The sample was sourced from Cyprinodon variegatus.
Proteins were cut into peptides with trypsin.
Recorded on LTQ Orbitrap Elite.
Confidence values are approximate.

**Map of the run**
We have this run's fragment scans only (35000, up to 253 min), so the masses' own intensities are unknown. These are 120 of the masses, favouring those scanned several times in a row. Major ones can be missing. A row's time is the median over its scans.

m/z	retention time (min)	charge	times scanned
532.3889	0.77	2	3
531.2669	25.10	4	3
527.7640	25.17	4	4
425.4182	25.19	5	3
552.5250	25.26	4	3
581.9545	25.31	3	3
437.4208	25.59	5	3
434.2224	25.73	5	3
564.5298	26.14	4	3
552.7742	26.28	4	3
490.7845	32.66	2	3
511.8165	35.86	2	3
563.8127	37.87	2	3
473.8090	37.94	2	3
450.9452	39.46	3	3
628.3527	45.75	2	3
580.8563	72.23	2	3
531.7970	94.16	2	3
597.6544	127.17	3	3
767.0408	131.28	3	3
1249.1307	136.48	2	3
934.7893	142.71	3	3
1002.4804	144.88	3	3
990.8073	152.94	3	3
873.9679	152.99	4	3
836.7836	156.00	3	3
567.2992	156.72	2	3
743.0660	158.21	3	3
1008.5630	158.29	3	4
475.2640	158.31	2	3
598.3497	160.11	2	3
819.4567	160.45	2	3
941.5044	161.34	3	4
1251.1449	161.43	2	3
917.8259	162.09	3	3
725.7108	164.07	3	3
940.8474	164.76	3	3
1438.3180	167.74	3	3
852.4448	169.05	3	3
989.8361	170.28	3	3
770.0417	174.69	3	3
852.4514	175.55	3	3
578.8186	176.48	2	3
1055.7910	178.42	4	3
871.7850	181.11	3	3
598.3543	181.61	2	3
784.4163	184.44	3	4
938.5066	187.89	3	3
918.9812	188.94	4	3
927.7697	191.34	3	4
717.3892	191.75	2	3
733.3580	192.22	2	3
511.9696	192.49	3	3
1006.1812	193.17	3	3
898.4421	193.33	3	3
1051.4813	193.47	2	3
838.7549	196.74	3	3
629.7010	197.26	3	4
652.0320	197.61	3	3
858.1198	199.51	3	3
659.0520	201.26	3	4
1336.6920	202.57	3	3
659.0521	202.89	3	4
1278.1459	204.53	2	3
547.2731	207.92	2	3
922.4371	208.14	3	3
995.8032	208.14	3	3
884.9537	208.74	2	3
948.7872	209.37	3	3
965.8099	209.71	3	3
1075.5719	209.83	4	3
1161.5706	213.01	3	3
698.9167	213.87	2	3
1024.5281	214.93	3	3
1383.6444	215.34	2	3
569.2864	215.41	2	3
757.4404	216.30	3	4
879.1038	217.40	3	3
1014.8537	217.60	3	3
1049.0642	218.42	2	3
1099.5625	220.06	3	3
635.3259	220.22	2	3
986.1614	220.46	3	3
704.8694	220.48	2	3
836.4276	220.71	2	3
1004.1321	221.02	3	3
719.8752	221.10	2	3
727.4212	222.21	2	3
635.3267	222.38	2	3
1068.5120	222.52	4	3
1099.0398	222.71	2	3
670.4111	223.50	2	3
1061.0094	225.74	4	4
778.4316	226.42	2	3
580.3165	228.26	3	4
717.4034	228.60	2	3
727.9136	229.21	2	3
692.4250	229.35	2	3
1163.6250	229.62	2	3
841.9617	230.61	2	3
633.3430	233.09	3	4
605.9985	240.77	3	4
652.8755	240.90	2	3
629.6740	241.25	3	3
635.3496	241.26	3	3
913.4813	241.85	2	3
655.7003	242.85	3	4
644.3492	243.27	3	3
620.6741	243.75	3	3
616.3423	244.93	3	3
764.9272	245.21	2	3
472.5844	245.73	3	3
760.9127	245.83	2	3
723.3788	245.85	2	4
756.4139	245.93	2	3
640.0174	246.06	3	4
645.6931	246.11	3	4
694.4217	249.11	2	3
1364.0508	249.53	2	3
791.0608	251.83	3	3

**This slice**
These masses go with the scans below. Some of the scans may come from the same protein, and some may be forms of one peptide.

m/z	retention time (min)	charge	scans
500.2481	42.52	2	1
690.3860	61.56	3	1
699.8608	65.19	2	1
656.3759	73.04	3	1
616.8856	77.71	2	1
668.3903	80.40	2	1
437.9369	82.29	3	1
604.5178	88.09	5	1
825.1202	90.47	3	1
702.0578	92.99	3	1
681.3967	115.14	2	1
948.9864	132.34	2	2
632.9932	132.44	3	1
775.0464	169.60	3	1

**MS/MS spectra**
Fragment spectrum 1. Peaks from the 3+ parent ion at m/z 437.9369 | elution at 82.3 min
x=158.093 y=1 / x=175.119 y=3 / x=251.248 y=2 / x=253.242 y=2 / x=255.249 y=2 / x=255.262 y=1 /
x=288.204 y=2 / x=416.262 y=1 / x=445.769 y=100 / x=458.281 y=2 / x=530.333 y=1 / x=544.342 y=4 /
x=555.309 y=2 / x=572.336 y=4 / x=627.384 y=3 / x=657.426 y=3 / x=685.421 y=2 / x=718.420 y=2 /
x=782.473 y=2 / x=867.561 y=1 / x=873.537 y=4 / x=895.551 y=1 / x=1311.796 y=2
Fragment matches: y1+ at 175.12; y2+ at 288.20; y4+ at 530.33; y5+ at 627.38; b3+ at 572.34; b4+ at 685.42; b5+ at 782.47; b6+ at 895.55; y1-NH3+ at 158.09; b3-NH3+ at 555.31; a3+ at 544.34; a4+ at 657.43; a6+ at 867.56; prec+ at 1311.80
Suggested sequence: [TMT6plex]-RGEIPLELR (prob. 0.99)
Source protein: NSFL1 cofactor p47 (A0A3Q2E0T4)

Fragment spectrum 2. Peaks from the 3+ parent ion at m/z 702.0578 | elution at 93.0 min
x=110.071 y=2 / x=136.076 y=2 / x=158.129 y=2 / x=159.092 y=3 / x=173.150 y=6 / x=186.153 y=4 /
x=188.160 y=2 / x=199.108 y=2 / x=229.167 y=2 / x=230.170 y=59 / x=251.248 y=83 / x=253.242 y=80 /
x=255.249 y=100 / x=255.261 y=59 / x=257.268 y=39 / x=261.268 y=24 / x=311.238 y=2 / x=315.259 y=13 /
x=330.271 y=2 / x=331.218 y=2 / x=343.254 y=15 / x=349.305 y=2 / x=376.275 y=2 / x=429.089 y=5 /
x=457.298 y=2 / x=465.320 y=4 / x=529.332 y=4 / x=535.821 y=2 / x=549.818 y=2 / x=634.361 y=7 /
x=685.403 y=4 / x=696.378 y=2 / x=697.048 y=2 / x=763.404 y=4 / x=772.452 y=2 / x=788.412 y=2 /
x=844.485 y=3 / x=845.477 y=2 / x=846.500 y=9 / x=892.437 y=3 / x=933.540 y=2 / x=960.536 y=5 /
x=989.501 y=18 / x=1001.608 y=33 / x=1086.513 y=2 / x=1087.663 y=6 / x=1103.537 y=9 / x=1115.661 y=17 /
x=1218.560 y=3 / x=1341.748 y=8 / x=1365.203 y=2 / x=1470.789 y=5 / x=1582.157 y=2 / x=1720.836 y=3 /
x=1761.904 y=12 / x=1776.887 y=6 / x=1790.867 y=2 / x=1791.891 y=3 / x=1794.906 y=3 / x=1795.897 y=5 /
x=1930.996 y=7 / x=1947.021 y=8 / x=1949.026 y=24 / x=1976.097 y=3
Fragment matches: y3+ at 634.36; y4+ at 763.40; y5+ at 892.44; y6+ at 989.50; y7+ at 1103.54; y8+ at 1218.56; y9++ at 788.41; y10+ at 1761.90; b1+ at 343.25; b2+ at 529.33; b4+ at 1001.61; b5+ at 1115.66; b7+ at 1341.75; b8+ at 1470.79; y7-NH3+ at 1086.51; b5-NH3++ at 549.82; a1+ at 315.26; a5+ at 1087.66; prec-NH3+++ at 696.38; immonium W at 159.09; intact tag at 230.17
Suggested sequence: [TMT6plex]-IWK[TMT6plex]DNPEEK[TMT6plex]EE (prob. 0.99)
Source protein: Translocator protein (A0A3Q2DY60)

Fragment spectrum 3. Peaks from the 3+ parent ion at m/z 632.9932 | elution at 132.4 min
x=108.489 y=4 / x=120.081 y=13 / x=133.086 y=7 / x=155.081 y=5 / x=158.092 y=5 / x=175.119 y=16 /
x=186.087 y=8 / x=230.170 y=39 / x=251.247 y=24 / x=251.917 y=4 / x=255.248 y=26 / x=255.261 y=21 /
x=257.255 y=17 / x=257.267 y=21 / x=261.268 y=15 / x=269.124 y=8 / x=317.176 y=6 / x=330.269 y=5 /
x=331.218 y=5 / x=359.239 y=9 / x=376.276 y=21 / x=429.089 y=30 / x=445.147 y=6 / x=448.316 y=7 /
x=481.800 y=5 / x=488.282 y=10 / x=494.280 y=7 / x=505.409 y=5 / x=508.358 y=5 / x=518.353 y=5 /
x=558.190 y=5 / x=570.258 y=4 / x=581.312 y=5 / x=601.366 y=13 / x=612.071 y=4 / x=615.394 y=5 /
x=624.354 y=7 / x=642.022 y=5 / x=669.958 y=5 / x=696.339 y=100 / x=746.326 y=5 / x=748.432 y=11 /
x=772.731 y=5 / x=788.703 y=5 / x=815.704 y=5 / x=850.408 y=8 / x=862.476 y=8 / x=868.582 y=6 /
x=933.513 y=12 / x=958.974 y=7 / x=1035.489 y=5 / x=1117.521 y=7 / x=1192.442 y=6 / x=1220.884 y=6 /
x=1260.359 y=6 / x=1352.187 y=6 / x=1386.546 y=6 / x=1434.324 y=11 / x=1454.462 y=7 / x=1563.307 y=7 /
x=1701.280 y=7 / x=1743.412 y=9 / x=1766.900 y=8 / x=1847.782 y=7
Fragment matches: y1+ at 175.12; y3+ at 359.24; y4+ at 488.28; y5+ at 601.37; y6+ at 748.43; y7+ at 862.48; y8+ at 933.51; b1+ at 331.22; b2+ at 494.28; b3+ at 581.31; b4+ at 696.34; b6+ at 850.41; b8+ at 1035.49; y1-NH3+ at 158.09; internal PGN at 269.12; immonium F at 120.08; intact tag at 230.17
Suggested sequence: [TMT6plex]-TYSDPGNANFLEAIR (prob. 0.99)
Source protein: NSFL1 cofactor p47 (A0A3Q2E0T4)

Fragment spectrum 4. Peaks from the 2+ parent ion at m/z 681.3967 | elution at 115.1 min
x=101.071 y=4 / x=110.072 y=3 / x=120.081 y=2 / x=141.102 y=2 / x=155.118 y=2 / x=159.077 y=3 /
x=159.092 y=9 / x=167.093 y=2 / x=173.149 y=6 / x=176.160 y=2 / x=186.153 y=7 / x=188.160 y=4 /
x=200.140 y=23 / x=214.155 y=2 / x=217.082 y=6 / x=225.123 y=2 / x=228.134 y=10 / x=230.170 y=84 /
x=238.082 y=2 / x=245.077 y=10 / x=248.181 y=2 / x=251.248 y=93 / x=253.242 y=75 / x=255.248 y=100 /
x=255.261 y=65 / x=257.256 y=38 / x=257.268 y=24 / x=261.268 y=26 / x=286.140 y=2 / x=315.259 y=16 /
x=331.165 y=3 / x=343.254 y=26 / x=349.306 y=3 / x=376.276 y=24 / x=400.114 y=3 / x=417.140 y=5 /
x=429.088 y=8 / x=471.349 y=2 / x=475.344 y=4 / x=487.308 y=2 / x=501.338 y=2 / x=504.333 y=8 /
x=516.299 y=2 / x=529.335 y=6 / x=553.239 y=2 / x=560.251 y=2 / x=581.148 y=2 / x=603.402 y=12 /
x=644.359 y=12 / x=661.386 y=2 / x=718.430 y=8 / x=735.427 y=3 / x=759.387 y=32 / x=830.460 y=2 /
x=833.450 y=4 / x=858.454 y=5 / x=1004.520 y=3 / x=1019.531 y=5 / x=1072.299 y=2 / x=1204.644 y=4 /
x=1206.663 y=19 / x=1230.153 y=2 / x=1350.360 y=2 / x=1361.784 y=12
Fragment matches: y1+ at 376.28; y2+ at 504.33; y3+ at 603.40; y4+ at 718.43; y5+ at 833.45; y6+ at 1019.53; b1+ at 343.25; b2+ at 529.34; b3+ at 644.36; b4+ at 759.39; b5+ at 858.45; y2-NH3+ at 487.31; a1+ at 315.26; a2+ at 501.34; a5+ at 830.46; prec+ at 1361.78; immonium Q at 101.07; immonium W at 159.09; intact tag at 230.17
Suggested sequence: [TMT6plex]-LWDDVQK[TMT6plex] (prob. 0.99)
Source protein: Di-N-acetylchitobiase (A0A3Q2CB40)

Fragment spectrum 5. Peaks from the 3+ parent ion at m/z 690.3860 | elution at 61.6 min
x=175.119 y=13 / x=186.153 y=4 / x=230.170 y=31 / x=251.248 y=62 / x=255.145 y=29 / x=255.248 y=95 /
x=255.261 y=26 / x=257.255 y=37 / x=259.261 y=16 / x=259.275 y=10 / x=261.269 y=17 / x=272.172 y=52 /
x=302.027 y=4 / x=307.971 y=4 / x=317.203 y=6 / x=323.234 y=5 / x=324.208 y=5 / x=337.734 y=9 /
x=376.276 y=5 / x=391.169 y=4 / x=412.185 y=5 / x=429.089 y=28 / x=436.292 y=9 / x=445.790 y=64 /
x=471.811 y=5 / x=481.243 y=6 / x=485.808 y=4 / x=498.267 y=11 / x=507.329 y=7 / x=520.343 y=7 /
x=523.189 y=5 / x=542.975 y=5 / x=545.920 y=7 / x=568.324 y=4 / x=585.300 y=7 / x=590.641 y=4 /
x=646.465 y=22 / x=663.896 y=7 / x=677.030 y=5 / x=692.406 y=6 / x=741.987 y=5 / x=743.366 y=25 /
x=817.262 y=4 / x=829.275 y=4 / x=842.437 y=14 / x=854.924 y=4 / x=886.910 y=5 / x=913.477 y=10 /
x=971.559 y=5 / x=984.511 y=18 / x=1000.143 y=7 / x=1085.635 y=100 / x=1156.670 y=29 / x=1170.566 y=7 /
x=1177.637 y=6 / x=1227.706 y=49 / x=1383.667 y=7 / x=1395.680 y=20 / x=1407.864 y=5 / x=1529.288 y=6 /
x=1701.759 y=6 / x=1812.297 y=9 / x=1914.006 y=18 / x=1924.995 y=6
Fragment matches: y1+ at 175.12; y2+ at 272.17; y4+ at 498.27; y5+ at 585.30; y7+ at 743.37; y8+ at 842.44; y9+ at 913.48; y10+ at 984.51; y12+ at 1170.57; y14+ at 1395.68; b1+ at 317.20; b2++ at 337.73; b5++ at 485.81; b6+ at 1085.64; b7+ at 1156.67; b8+ at 1227.71; b9++ at 663.90; b10++ at 692.41; y2-NH3+ at 255.15; y4-NH3+ at 481.24; a2+ at 646.47; internal PQAD at 412.19; intact tag at 230.17
Suggested sequence: [TMT6plex]-SK[TMT6plex]PQADAAVGTSPEPR (prob. 0.99)
Source protein: Mitochondrial antiviral-signaling protein (A0A3Q2DAV2)

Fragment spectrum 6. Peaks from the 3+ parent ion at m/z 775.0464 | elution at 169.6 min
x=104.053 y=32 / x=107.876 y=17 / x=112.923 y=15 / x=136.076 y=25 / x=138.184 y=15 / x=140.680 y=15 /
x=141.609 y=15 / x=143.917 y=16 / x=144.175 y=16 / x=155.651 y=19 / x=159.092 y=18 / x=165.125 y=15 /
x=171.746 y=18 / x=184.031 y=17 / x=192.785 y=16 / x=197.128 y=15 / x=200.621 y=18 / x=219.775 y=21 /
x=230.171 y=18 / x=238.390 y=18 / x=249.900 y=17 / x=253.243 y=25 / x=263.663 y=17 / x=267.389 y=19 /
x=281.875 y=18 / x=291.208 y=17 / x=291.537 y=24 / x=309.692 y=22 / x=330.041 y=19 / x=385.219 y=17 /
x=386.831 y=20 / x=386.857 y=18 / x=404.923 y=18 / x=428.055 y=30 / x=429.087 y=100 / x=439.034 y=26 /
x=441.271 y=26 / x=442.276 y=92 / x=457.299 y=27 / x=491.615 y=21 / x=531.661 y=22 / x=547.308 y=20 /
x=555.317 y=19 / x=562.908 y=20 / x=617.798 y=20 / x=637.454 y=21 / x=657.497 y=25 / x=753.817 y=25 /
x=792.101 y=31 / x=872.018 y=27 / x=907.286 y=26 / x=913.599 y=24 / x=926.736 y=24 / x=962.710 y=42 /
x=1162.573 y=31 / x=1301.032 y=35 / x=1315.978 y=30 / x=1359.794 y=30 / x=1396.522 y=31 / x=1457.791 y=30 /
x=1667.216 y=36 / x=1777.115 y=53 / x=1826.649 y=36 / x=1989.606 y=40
Fragment matches: y4+ at 442.28; b3+ at 457.30; immonium M at 104.05; immonium Y at 136.08; immonium W at 159.09; intact tag at 230.17
Suggested sequence: [TMT6plex]-GIGMWN[Deamidated]GNILDYSDDPVAR (prob. 0.25); [TMT6plex]-GIGMWNGN[Deamidated]ILDYSDDPVAR (prob. 0.05)
Source protein: Di-N-acetylchitobiase (A0A3Q2CB40), if the peptide is right

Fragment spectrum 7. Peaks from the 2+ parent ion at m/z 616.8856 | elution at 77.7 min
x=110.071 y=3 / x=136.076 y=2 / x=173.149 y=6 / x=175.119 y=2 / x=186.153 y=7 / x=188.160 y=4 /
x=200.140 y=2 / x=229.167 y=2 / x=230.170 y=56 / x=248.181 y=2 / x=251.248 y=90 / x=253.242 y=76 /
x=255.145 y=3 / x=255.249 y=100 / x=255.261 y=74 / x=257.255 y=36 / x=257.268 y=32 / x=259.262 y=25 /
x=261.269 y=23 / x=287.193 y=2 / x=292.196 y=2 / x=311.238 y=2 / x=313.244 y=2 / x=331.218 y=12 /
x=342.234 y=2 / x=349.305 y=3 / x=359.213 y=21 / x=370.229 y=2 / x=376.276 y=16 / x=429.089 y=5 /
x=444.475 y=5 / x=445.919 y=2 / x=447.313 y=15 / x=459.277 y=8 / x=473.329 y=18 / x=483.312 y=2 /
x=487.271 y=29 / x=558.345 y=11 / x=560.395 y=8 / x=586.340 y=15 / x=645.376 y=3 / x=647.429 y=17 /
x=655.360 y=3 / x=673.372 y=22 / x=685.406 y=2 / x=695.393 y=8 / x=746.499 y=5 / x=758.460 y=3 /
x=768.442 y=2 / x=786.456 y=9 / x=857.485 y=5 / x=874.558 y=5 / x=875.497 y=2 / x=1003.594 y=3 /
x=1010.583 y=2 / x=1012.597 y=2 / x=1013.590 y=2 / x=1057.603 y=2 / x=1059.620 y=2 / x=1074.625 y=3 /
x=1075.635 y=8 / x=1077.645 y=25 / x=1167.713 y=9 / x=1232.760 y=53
Fragment matches: y1+ at 376.28; y2+ at 447.31; y3+ at 560.40; y4+ at 647.43; y5+ at 746.50; y6+ at 874.56; b1+ at 359.21; b2+ at 487.27; b3+ at 586.34; b4+ at 673.37; b5+ at 786.46; b6+ at 857.49; b4-H2O+ at 655.36; b5-H2O+ at 768.44; a1+ at 331.22; a2+ at 459.28; a3+ at 558.35; a4+ at 645.38; a5+ at 758.46; prec+ at 1232.76; intact tag at 230.17
Suggested sequence: [TMT6plex]-EQVSLAK[TMT6plex] (prob. 0.95)
Source protein: Di-N-acetylchitobiase (A0A3Q2CB40)

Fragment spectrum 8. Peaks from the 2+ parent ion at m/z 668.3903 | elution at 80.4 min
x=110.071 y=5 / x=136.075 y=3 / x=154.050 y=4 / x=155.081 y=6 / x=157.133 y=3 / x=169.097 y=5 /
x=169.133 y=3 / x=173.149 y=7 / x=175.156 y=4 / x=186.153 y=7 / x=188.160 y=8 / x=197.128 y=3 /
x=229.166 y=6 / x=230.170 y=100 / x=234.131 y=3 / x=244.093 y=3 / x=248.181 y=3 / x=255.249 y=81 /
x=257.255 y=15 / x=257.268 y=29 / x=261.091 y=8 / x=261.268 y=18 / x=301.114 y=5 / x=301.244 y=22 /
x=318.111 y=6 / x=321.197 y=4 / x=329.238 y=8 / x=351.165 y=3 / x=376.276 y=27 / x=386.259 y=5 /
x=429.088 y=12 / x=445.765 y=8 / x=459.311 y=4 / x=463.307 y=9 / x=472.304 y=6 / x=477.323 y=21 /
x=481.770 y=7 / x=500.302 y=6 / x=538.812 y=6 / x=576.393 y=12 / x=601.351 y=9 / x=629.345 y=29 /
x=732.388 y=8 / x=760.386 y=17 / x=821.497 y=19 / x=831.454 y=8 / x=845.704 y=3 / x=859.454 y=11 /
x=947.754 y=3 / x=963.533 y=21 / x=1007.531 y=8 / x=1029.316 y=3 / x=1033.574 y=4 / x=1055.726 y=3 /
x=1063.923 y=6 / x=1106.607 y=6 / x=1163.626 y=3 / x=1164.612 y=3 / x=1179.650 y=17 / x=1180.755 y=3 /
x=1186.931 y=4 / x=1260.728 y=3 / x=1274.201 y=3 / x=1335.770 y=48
Fragment matches: y1+ at 376.28; y2+ at 477.32; y3+ at 576.39; y7+ at 1007.53; b1+ at 329.24; b2+ at 386.26; b3+ at 500.30; b4+ at 629.35; b5+ at 760.39; b6+ at 859.45; y2-H2O+ at 459.31; a1+ at 301.24; a3+ at 472.30; a4+ at 601.35; a5+ at 732.39; a6+ at 831.45; prec+ at 1335.77; internal GNE at 301.11; intact tag at 230.17
Suggested sequence: [TMT6plex]-VGNEMVTK[TMT6plex] (prob. 0.99)
Source protein: Myosin heavy chain, fast skeletal muscle-like (A0A3Q2CWJ4)

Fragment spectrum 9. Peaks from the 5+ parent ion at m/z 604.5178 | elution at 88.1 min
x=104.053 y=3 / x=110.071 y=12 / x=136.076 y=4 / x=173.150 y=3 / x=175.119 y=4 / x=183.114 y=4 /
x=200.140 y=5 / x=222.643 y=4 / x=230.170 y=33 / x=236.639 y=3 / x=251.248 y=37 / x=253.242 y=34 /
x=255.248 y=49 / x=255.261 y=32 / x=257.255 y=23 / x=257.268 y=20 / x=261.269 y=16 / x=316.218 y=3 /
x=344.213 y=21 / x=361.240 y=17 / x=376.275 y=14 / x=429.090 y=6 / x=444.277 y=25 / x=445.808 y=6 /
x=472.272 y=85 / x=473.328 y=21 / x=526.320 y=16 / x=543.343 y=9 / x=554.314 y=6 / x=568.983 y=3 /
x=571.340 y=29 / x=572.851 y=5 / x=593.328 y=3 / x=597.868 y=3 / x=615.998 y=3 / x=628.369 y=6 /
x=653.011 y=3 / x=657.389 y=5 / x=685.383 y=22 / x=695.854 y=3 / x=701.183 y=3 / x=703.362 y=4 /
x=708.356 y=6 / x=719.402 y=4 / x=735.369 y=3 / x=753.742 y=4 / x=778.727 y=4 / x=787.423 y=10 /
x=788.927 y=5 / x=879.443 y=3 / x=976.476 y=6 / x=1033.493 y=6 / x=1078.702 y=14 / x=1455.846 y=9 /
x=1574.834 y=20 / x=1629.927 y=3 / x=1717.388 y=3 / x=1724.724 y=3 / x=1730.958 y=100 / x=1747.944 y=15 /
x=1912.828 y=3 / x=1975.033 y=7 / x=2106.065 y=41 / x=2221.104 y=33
Fragment matches: y1+ at 376.28; y2+ at 473.33; y5+ at 1078.70; y8++ at 719.40; y10+ at 1730.96; y11+++ at 616.00; y12+ at 1975.03; y13+ at 2106.07; y14+ at 2221.10; y15+++ at 778.73; b2+ at 344.21; b3+ at 472.27; b4+ at 571.34; b5+ at 685.38; b4-NH3+ at 554.31; a2+ at 316.22; a3+ at 444.28; a4+ at 543.34; a5+ at 657.39; immonium M at 104.05; immonium H at 110.07; intact tag at 230.17
Suggested sequence: [TMT6plex]-GGQVNLDMEDHRDEDFTK[TMT6plex]PK[TMT6plex] (prob. 0.99)
Source protein: NSFL1 cofactor p47 (A0A3Q2E0T4)

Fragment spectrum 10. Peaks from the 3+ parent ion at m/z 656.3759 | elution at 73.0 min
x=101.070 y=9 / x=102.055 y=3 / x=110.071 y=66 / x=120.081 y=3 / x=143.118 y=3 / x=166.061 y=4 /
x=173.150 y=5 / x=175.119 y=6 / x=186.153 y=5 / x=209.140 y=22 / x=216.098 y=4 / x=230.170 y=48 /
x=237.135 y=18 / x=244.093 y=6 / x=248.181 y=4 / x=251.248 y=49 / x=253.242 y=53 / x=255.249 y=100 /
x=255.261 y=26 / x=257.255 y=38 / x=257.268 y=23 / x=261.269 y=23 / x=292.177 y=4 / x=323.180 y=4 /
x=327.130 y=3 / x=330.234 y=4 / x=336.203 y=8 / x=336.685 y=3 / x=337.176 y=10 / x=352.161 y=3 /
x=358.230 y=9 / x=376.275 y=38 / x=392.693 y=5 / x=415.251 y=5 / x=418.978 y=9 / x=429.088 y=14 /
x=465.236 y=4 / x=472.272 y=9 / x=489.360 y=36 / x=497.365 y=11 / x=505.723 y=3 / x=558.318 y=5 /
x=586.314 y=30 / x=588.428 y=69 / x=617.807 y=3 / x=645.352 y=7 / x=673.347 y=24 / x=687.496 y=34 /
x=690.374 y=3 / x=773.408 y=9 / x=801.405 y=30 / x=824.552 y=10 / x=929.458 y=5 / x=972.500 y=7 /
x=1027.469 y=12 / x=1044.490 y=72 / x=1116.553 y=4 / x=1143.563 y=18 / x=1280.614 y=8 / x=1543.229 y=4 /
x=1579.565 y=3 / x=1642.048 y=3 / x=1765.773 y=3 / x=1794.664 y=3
Fragment matches: y1+ at 376.28; y2+ at 489.36; y3+ at 588.43; y4+ at 687.50; y5+ at 824.55; b1+ at 358.23; b2+ at 415.25; b3+ at 472.27; b4+ at 586.31; b5+ at 673.35; b6+ at 801.41; b7+ at 929.46; b8+ at 1044.49; b9+ at 1143.56; b10+ at 1280.61; b8-NH3+ at 1027.47; a1+ at 330.23; a4+ at 558.32; a5+ at 645.35; a6+ at 773.41; internal VH-CO at 209.14; internal SQ at 216.10; internal VH at 237.14; internal QD at 244.09; internal VHV at 336.20; internal DVH at 352.16; immonium Q at 101.07; immonium H at 110.07; intact tag at 230.17
Suggested sequence: [TMT6plex]-QGGNSQQDVHVVLK[TMT6plex] (prob. 0.99)
Source protein: NSFL1 cofactor p47 (A0A3Q2E0T4)

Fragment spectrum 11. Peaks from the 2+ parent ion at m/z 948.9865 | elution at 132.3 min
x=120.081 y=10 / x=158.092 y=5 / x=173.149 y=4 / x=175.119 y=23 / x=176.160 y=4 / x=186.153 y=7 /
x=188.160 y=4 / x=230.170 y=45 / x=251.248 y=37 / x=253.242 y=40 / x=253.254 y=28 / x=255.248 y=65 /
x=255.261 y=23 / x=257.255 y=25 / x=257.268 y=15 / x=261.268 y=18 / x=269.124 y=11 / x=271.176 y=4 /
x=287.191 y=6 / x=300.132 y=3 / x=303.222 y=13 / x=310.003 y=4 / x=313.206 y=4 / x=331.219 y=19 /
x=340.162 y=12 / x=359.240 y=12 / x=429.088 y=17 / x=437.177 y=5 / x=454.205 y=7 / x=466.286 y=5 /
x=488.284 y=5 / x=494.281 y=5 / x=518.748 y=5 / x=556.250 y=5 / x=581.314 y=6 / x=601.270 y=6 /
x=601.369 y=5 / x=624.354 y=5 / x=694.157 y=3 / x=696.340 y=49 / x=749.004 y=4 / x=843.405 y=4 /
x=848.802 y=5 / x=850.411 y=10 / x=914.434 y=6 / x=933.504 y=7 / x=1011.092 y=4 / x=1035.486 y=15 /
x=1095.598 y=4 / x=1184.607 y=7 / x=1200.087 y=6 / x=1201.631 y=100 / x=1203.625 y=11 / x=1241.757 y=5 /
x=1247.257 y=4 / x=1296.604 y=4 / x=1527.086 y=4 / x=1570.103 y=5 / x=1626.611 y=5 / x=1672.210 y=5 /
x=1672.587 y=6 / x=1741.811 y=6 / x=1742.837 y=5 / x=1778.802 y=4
The same neutral mass as scan 3, in a different charge state and at about the same time. The peaks in common include that scan's b3+, b4+, b6+, b8+, y1+, y3+, y4+ and y5+.
Fragment matches: y1+ at 175.12; y3+ at 359.24; y4+ at 488.28; y5+ at 601.37; y11+ at 1201.63; b1+ at 331.22; b2+ at 494.28; b3+ at 581.31; b4+ at 696.34; b6+ at 850.41; b8+ at 1035.49; b10+ at 1296.60; y1-NH3+ at 158.09; y2-NH3+ at 271.18; y11-NH3+ at 1184.61; a1+ at 303.22; a2+ at 466.29; internal PGN at 269.12; internal NAN at 300.13; internal PGNA at 340.16; internal PGNAN at 454.21; internal PGNANF at 601.27; immonium F at 120.08; intact tag at 230.17
Suggested sequence: [TMT6plex]-TYSDPGNANFLEAIR (prob. 0.99)
Source protein: NSFL1 cofactor p47 (A0A3Q2E0T4)

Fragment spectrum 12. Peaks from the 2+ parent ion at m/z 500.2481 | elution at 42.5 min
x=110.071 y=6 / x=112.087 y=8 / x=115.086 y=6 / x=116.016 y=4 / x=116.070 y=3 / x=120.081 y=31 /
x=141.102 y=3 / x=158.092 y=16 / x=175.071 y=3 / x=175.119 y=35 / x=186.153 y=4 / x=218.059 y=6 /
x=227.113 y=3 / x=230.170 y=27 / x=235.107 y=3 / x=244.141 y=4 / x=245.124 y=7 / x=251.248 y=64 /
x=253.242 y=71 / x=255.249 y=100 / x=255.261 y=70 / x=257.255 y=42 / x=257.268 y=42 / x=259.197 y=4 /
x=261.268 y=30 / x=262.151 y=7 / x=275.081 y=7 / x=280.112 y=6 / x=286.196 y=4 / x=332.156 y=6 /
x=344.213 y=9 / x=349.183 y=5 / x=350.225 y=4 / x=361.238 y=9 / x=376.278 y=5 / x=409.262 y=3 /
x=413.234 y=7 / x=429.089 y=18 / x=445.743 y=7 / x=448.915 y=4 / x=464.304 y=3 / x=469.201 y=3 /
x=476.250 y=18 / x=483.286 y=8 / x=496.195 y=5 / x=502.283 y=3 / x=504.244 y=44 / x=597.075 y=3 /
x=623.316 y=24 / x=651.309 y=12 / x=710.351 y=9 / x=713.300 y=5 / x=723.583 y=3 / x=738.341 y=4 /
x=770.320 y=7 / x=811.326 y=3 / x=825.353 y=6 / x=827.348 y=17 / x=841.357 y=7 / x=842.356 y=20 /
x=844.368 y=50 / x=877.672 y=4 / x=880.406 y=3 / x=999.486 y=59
Fragment matches: y1+ at 175.12; y2+ at 262.15; y3+ at 349.18; y6+ at 713.30; b2+ at 344.21; b3+ at 504.24; b4+ at 651.31; b5+ at 738.34; y1-NH3+ at 158.09; y2-H2O+ at 244.14; y2-NH3+ at 245.12; y3-NH3+ at 332.16; a1+ at 259.20; a3+ at 476.25; a4+ at 623.32; a5+ at 710.35; prec+ at 999.49; immonium R-NH3 at 112.09; immonium F at 120.08; intact tag at 230.17
Suggested sequence: [TMT6plex]-GGC[Carbamidomethyl]FSSR (prob. 0.99)
Source protein: Catenin (cadherin-associated protein), delta 1 (A0A3Q2DMM1)

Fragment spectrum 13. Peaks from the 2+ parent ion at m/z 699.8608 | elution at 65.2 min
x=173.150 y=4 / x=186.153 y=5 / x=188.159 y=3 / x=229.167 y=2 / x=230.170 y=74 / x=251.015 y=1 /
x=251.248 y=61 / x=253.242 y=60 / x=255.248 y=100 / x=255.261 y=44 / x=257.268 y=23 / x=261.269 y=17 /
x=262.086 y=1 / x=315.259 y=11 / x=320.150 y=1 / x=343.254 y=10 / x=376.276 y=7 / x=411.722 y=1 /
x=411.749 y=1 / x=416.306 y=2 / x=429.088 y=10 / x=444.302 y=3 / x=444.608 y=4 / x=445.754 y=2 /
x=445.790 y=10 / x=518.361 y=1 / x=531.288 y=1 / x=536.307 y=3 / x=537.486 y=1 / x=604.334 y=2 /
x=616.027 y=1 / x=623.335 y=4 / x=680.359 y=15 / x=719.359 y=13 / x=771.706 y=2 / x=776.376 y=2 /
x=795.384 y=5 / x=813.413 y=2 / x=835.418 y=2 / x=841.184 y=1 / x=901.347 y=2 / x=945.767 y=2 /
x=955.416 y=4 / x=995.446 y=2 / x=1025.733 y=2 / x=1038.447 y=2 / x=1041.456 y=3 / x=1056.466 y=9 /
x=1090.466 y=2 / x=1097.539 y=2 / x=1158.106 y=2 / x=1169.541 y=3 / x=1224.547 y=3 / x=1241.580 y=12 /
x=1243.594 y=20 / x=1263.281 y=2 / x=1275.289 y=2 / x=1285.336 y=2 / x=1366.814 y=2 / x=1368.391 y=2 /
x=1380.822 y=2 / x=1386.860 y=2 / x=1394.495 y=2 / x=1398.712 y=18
Fragment matches: y1+ at 376.28; y2+ at 536.31; y3+ at 623.34; y4+ at 680.36; y5+ at 795.38; y6+ at 955.42; y7+ at 1056.47; b1+ at 343.25; b2+ at 444.30; b3+ at 604.33; b4+ at 719.36; b5+ at 776.38; y7-H2O+ at 1038.45; a1+ at 315.26; a2+ at 416.31; prec+ at 1398.71; intact tag at 230.17
Suggested sequence: [TMT6plex]-ITC[Carbamidomethyl]DGSC[Carbamidomethyl]K[TMT6plex] (prob. 0.99)
Source protein: Acid sphingomyelinase-like phosphodiesterase (A0A3Q2EG54)

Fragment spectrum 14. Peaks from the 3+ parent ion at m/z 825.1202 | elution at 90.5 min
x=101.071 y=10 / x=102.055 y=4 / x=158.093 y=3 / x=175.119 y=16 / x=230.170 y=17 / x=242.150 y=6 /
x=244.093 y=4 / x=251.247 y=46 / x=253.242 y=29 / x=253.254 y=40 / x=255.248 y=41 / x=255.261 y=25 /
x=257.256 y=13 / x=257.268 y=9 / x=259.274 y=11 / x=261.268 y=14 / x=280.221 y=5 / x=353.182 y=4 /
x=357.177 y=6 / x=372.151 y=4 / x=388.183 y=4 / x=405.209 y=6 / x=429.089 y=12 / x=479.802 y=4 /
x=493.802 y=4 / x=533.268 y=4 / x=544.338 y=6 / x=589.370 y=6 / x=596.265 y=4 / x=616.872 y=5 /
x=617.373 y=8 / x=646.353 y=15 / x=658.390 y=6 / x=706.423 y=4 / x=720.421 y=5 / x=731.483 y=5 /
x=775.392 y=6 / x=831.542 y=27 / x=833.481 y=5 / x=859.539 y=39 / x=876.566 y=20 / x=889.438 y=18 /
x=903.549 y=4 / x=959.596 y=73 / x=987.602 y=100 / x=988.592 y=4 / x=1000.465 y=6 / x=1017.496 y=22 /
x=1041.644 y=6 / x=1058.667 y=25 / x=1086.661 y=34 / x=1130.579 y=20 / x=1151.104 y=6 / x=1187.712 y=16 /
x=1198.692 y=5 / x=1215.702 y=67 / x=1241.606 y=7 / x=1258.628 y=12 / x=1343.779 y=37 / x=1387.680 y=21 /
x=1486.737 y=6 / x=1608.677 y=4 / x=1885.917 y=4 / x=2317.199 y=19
Fragment matches: y9+ at 889.44; y10+ at 1017.50; y11+ at 1130.58; y14+ at 1486.74; b8+ at 1343.78; y10-NH3+ at 1000.47; b9-NH3++ at 720.42; immonium Q at 101.07; immonium E at 102.06; intact tag at 230.17
Suggested sequence: [TMT6plex]-K[TMT6plex]GTLEDQIIQANPALEAFG (prob. 0.30); [TMT6plex]-SVQK[TMT6plex]ISLHVREC[Carbamidomethyl]DGTER as its M+1 isotope (prob. 0.10)
The fragments do not clearly separate these candidates.
Source protein: a variant or close relative of Myosin heavy chain, fast skeletal muscle-like (A0A3Q2CWJ4), if the peptide is right

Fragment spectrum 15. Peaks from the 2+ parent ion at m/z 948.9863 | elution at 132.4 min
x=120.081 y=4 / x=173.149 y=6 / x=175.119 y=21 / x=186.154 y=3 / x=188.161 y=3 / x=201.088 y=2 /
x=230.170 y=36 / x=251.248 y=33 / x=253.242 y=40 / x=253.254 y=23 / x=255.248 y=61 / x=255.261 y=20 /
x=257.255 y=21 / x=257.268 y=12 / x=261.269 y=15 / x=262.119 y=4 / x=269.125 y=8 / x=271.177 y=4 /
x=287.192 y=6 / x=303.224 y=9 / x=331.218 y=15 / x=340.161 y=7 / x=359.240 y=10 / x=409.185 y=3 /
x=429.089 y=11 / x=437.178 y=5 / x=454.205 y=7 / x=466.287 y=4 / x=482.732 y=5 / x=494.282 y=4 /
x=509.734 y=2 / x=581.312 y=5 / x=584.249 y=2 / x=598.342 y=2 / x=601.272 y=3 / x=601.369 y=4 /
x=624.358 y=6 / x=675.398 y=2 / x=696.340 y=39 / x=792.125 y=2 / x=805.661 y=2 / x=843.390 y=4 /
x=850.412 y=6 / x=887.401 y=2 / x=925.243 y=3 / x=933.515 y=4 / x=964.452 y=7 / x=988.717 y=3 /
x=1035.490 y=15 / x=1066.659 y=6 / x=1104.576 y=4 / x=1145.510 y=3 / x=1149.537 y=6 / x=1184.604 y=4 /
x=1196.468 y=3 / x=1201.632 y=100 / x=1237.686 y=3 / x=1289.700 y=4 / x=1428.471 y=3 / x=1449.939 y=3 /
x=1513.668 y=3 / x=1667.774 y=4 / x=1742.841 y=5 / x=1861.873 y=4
The same neutral mass as scan 3, at another charge and at about the same time. Recurring here: scan 3's b3+, b4+, b6+, b8+, y1+, y3+, y5+ and y8+.
Fragment matches: y1+ at 175.12; y3+ at 359.24; y5+ at 601.37; y8+ at 933.52; y10+ at 1104.58; y11+ at 1201.63; b1+ at 331.22; b2+ at 494.28; b3+ at 581.31; b4+ at 696.34; b6+ at 850.41; b7+ at 964.45; b8+ at 1035.49; b9+ at 1149.54; y2-NH3+ at 271.18; y11-NH3+ at 1184.60; a1+ at 303.22; a2+ at 466.29; internal PGN at 269.13; internal PGNA at 340.16; internal PGNAN at 454.21; internal PGNANF at 601.27; immonium F at 120.08; intact tag at 230.17
Suggested sequence: [TMT6plex]-TYSDPGNANFLEAIR (prob. 0.99)
Source protein: NSFL1 cofactor p47 (A0A3Q2E0T4)

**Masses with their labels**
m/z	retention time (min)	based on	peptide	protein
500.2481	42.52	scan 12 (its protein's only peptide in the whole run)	[TMT6plex]-GGC[Carbamidomethyl]FSSR	Catenin (cadherin-associated protein), delta 1 (A0A3Q2DMM1) (rests on one peptide)
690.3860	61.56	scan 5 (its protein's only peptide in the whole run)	[TMT6plex]-SK[TMT6plex]PQADAAVGTSPEPR	Mitochondrial antiviral-signaling protein (A0A3Q2DAV2) (rests on one peptide)
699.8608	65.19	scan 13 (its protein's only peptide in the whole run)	[TMT6plex]-ITC[Carbamidomethyl]DGSC[Carbamidomethyl]K[TMT6plex]	Acid sphingomyelinase-like phosphodiesterase (A0A3Q2EG54) (rests on one peptide)
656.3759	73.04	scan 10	[TMT6plex]-QGGNSQQDVHVVLK[TMT6plex]	NSFL1 cofactor p47 (A0A3Q2E0T4)
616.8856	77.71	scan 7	[TMT6plex]-EQVSLAK[TMT6plex]	Di-N-acetylchitobiase (A0A3Q2CB40)
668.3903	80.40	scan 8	[TMT6plex]-VGNEMVTK[TMT6plex]	Myosin heavy chain, fast skeletal muscle-like (A0A3Q2CWJ4)
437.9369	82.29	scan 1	[TMT6plex]-RGEIPLELR	NSFL1 cofactor p47 (A0A3Q2E0T4)
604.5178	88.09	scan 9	[TMT6plex]-GGQVNLDMEDHRDEDFTK[TMT6plex]PK[TMT6plex]	NSFL1 cofactor p47 (A0A3Q2E0T4)
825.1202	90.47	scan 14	[TMT6plex]-K[TMT6plex]GTLEDQIIQANPALEAFG (only a guess)	a variant or close relative of Myosin heavy chain, fast skeletal muscle-like (A0A3Q2CWJ4), if the peptide is right
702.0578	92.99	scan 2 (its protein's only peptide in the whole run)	[TMT6plex]-IWK[TMT6plex]DNPEEK[TMT6plex]EE	Translocator protein (A0A3Q2DY60) (rests on one peptide)
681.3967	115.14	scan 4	[TMT6plex]-LWDDVQK[TMT6plex]	Di-N-acetylchitobiase (A0A3Q2CB40)
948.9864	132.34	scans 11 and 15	[TMT6plex]-TYSDPGNANFLEAIR	NSFL1 cofactor p47 (A0A3Q2E0T4)
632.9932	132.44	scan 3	[TMT6plex]-TYSDPGNANFLEAIR	NSFL1 cofactor p47 (A0A3Q2E0T4)
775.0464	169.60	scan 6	[TMT6plex]-GIGMWN[Deamidated]GNILDYSDDPVAR (only a guess)	Di-N-acetylchitobiase (A0A3Q2CB40), if the peptide is right

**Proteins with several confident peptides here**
- Scans 1, 3, 9, 10, 11 and 15: 4 peptides of NSFL1 cofactor p47 (A0A3Q2E0T4). These scans cover residues 173-186, 201-224 and 229-248 of its 343 residues.
- Scans 4 and 7: 2 peptides of Di-N-acetylchitobiase (A0A3Q2CB40). These scans cover residues 110-116 and 292-298 of its 370 residues. Scan 6 may belong here too.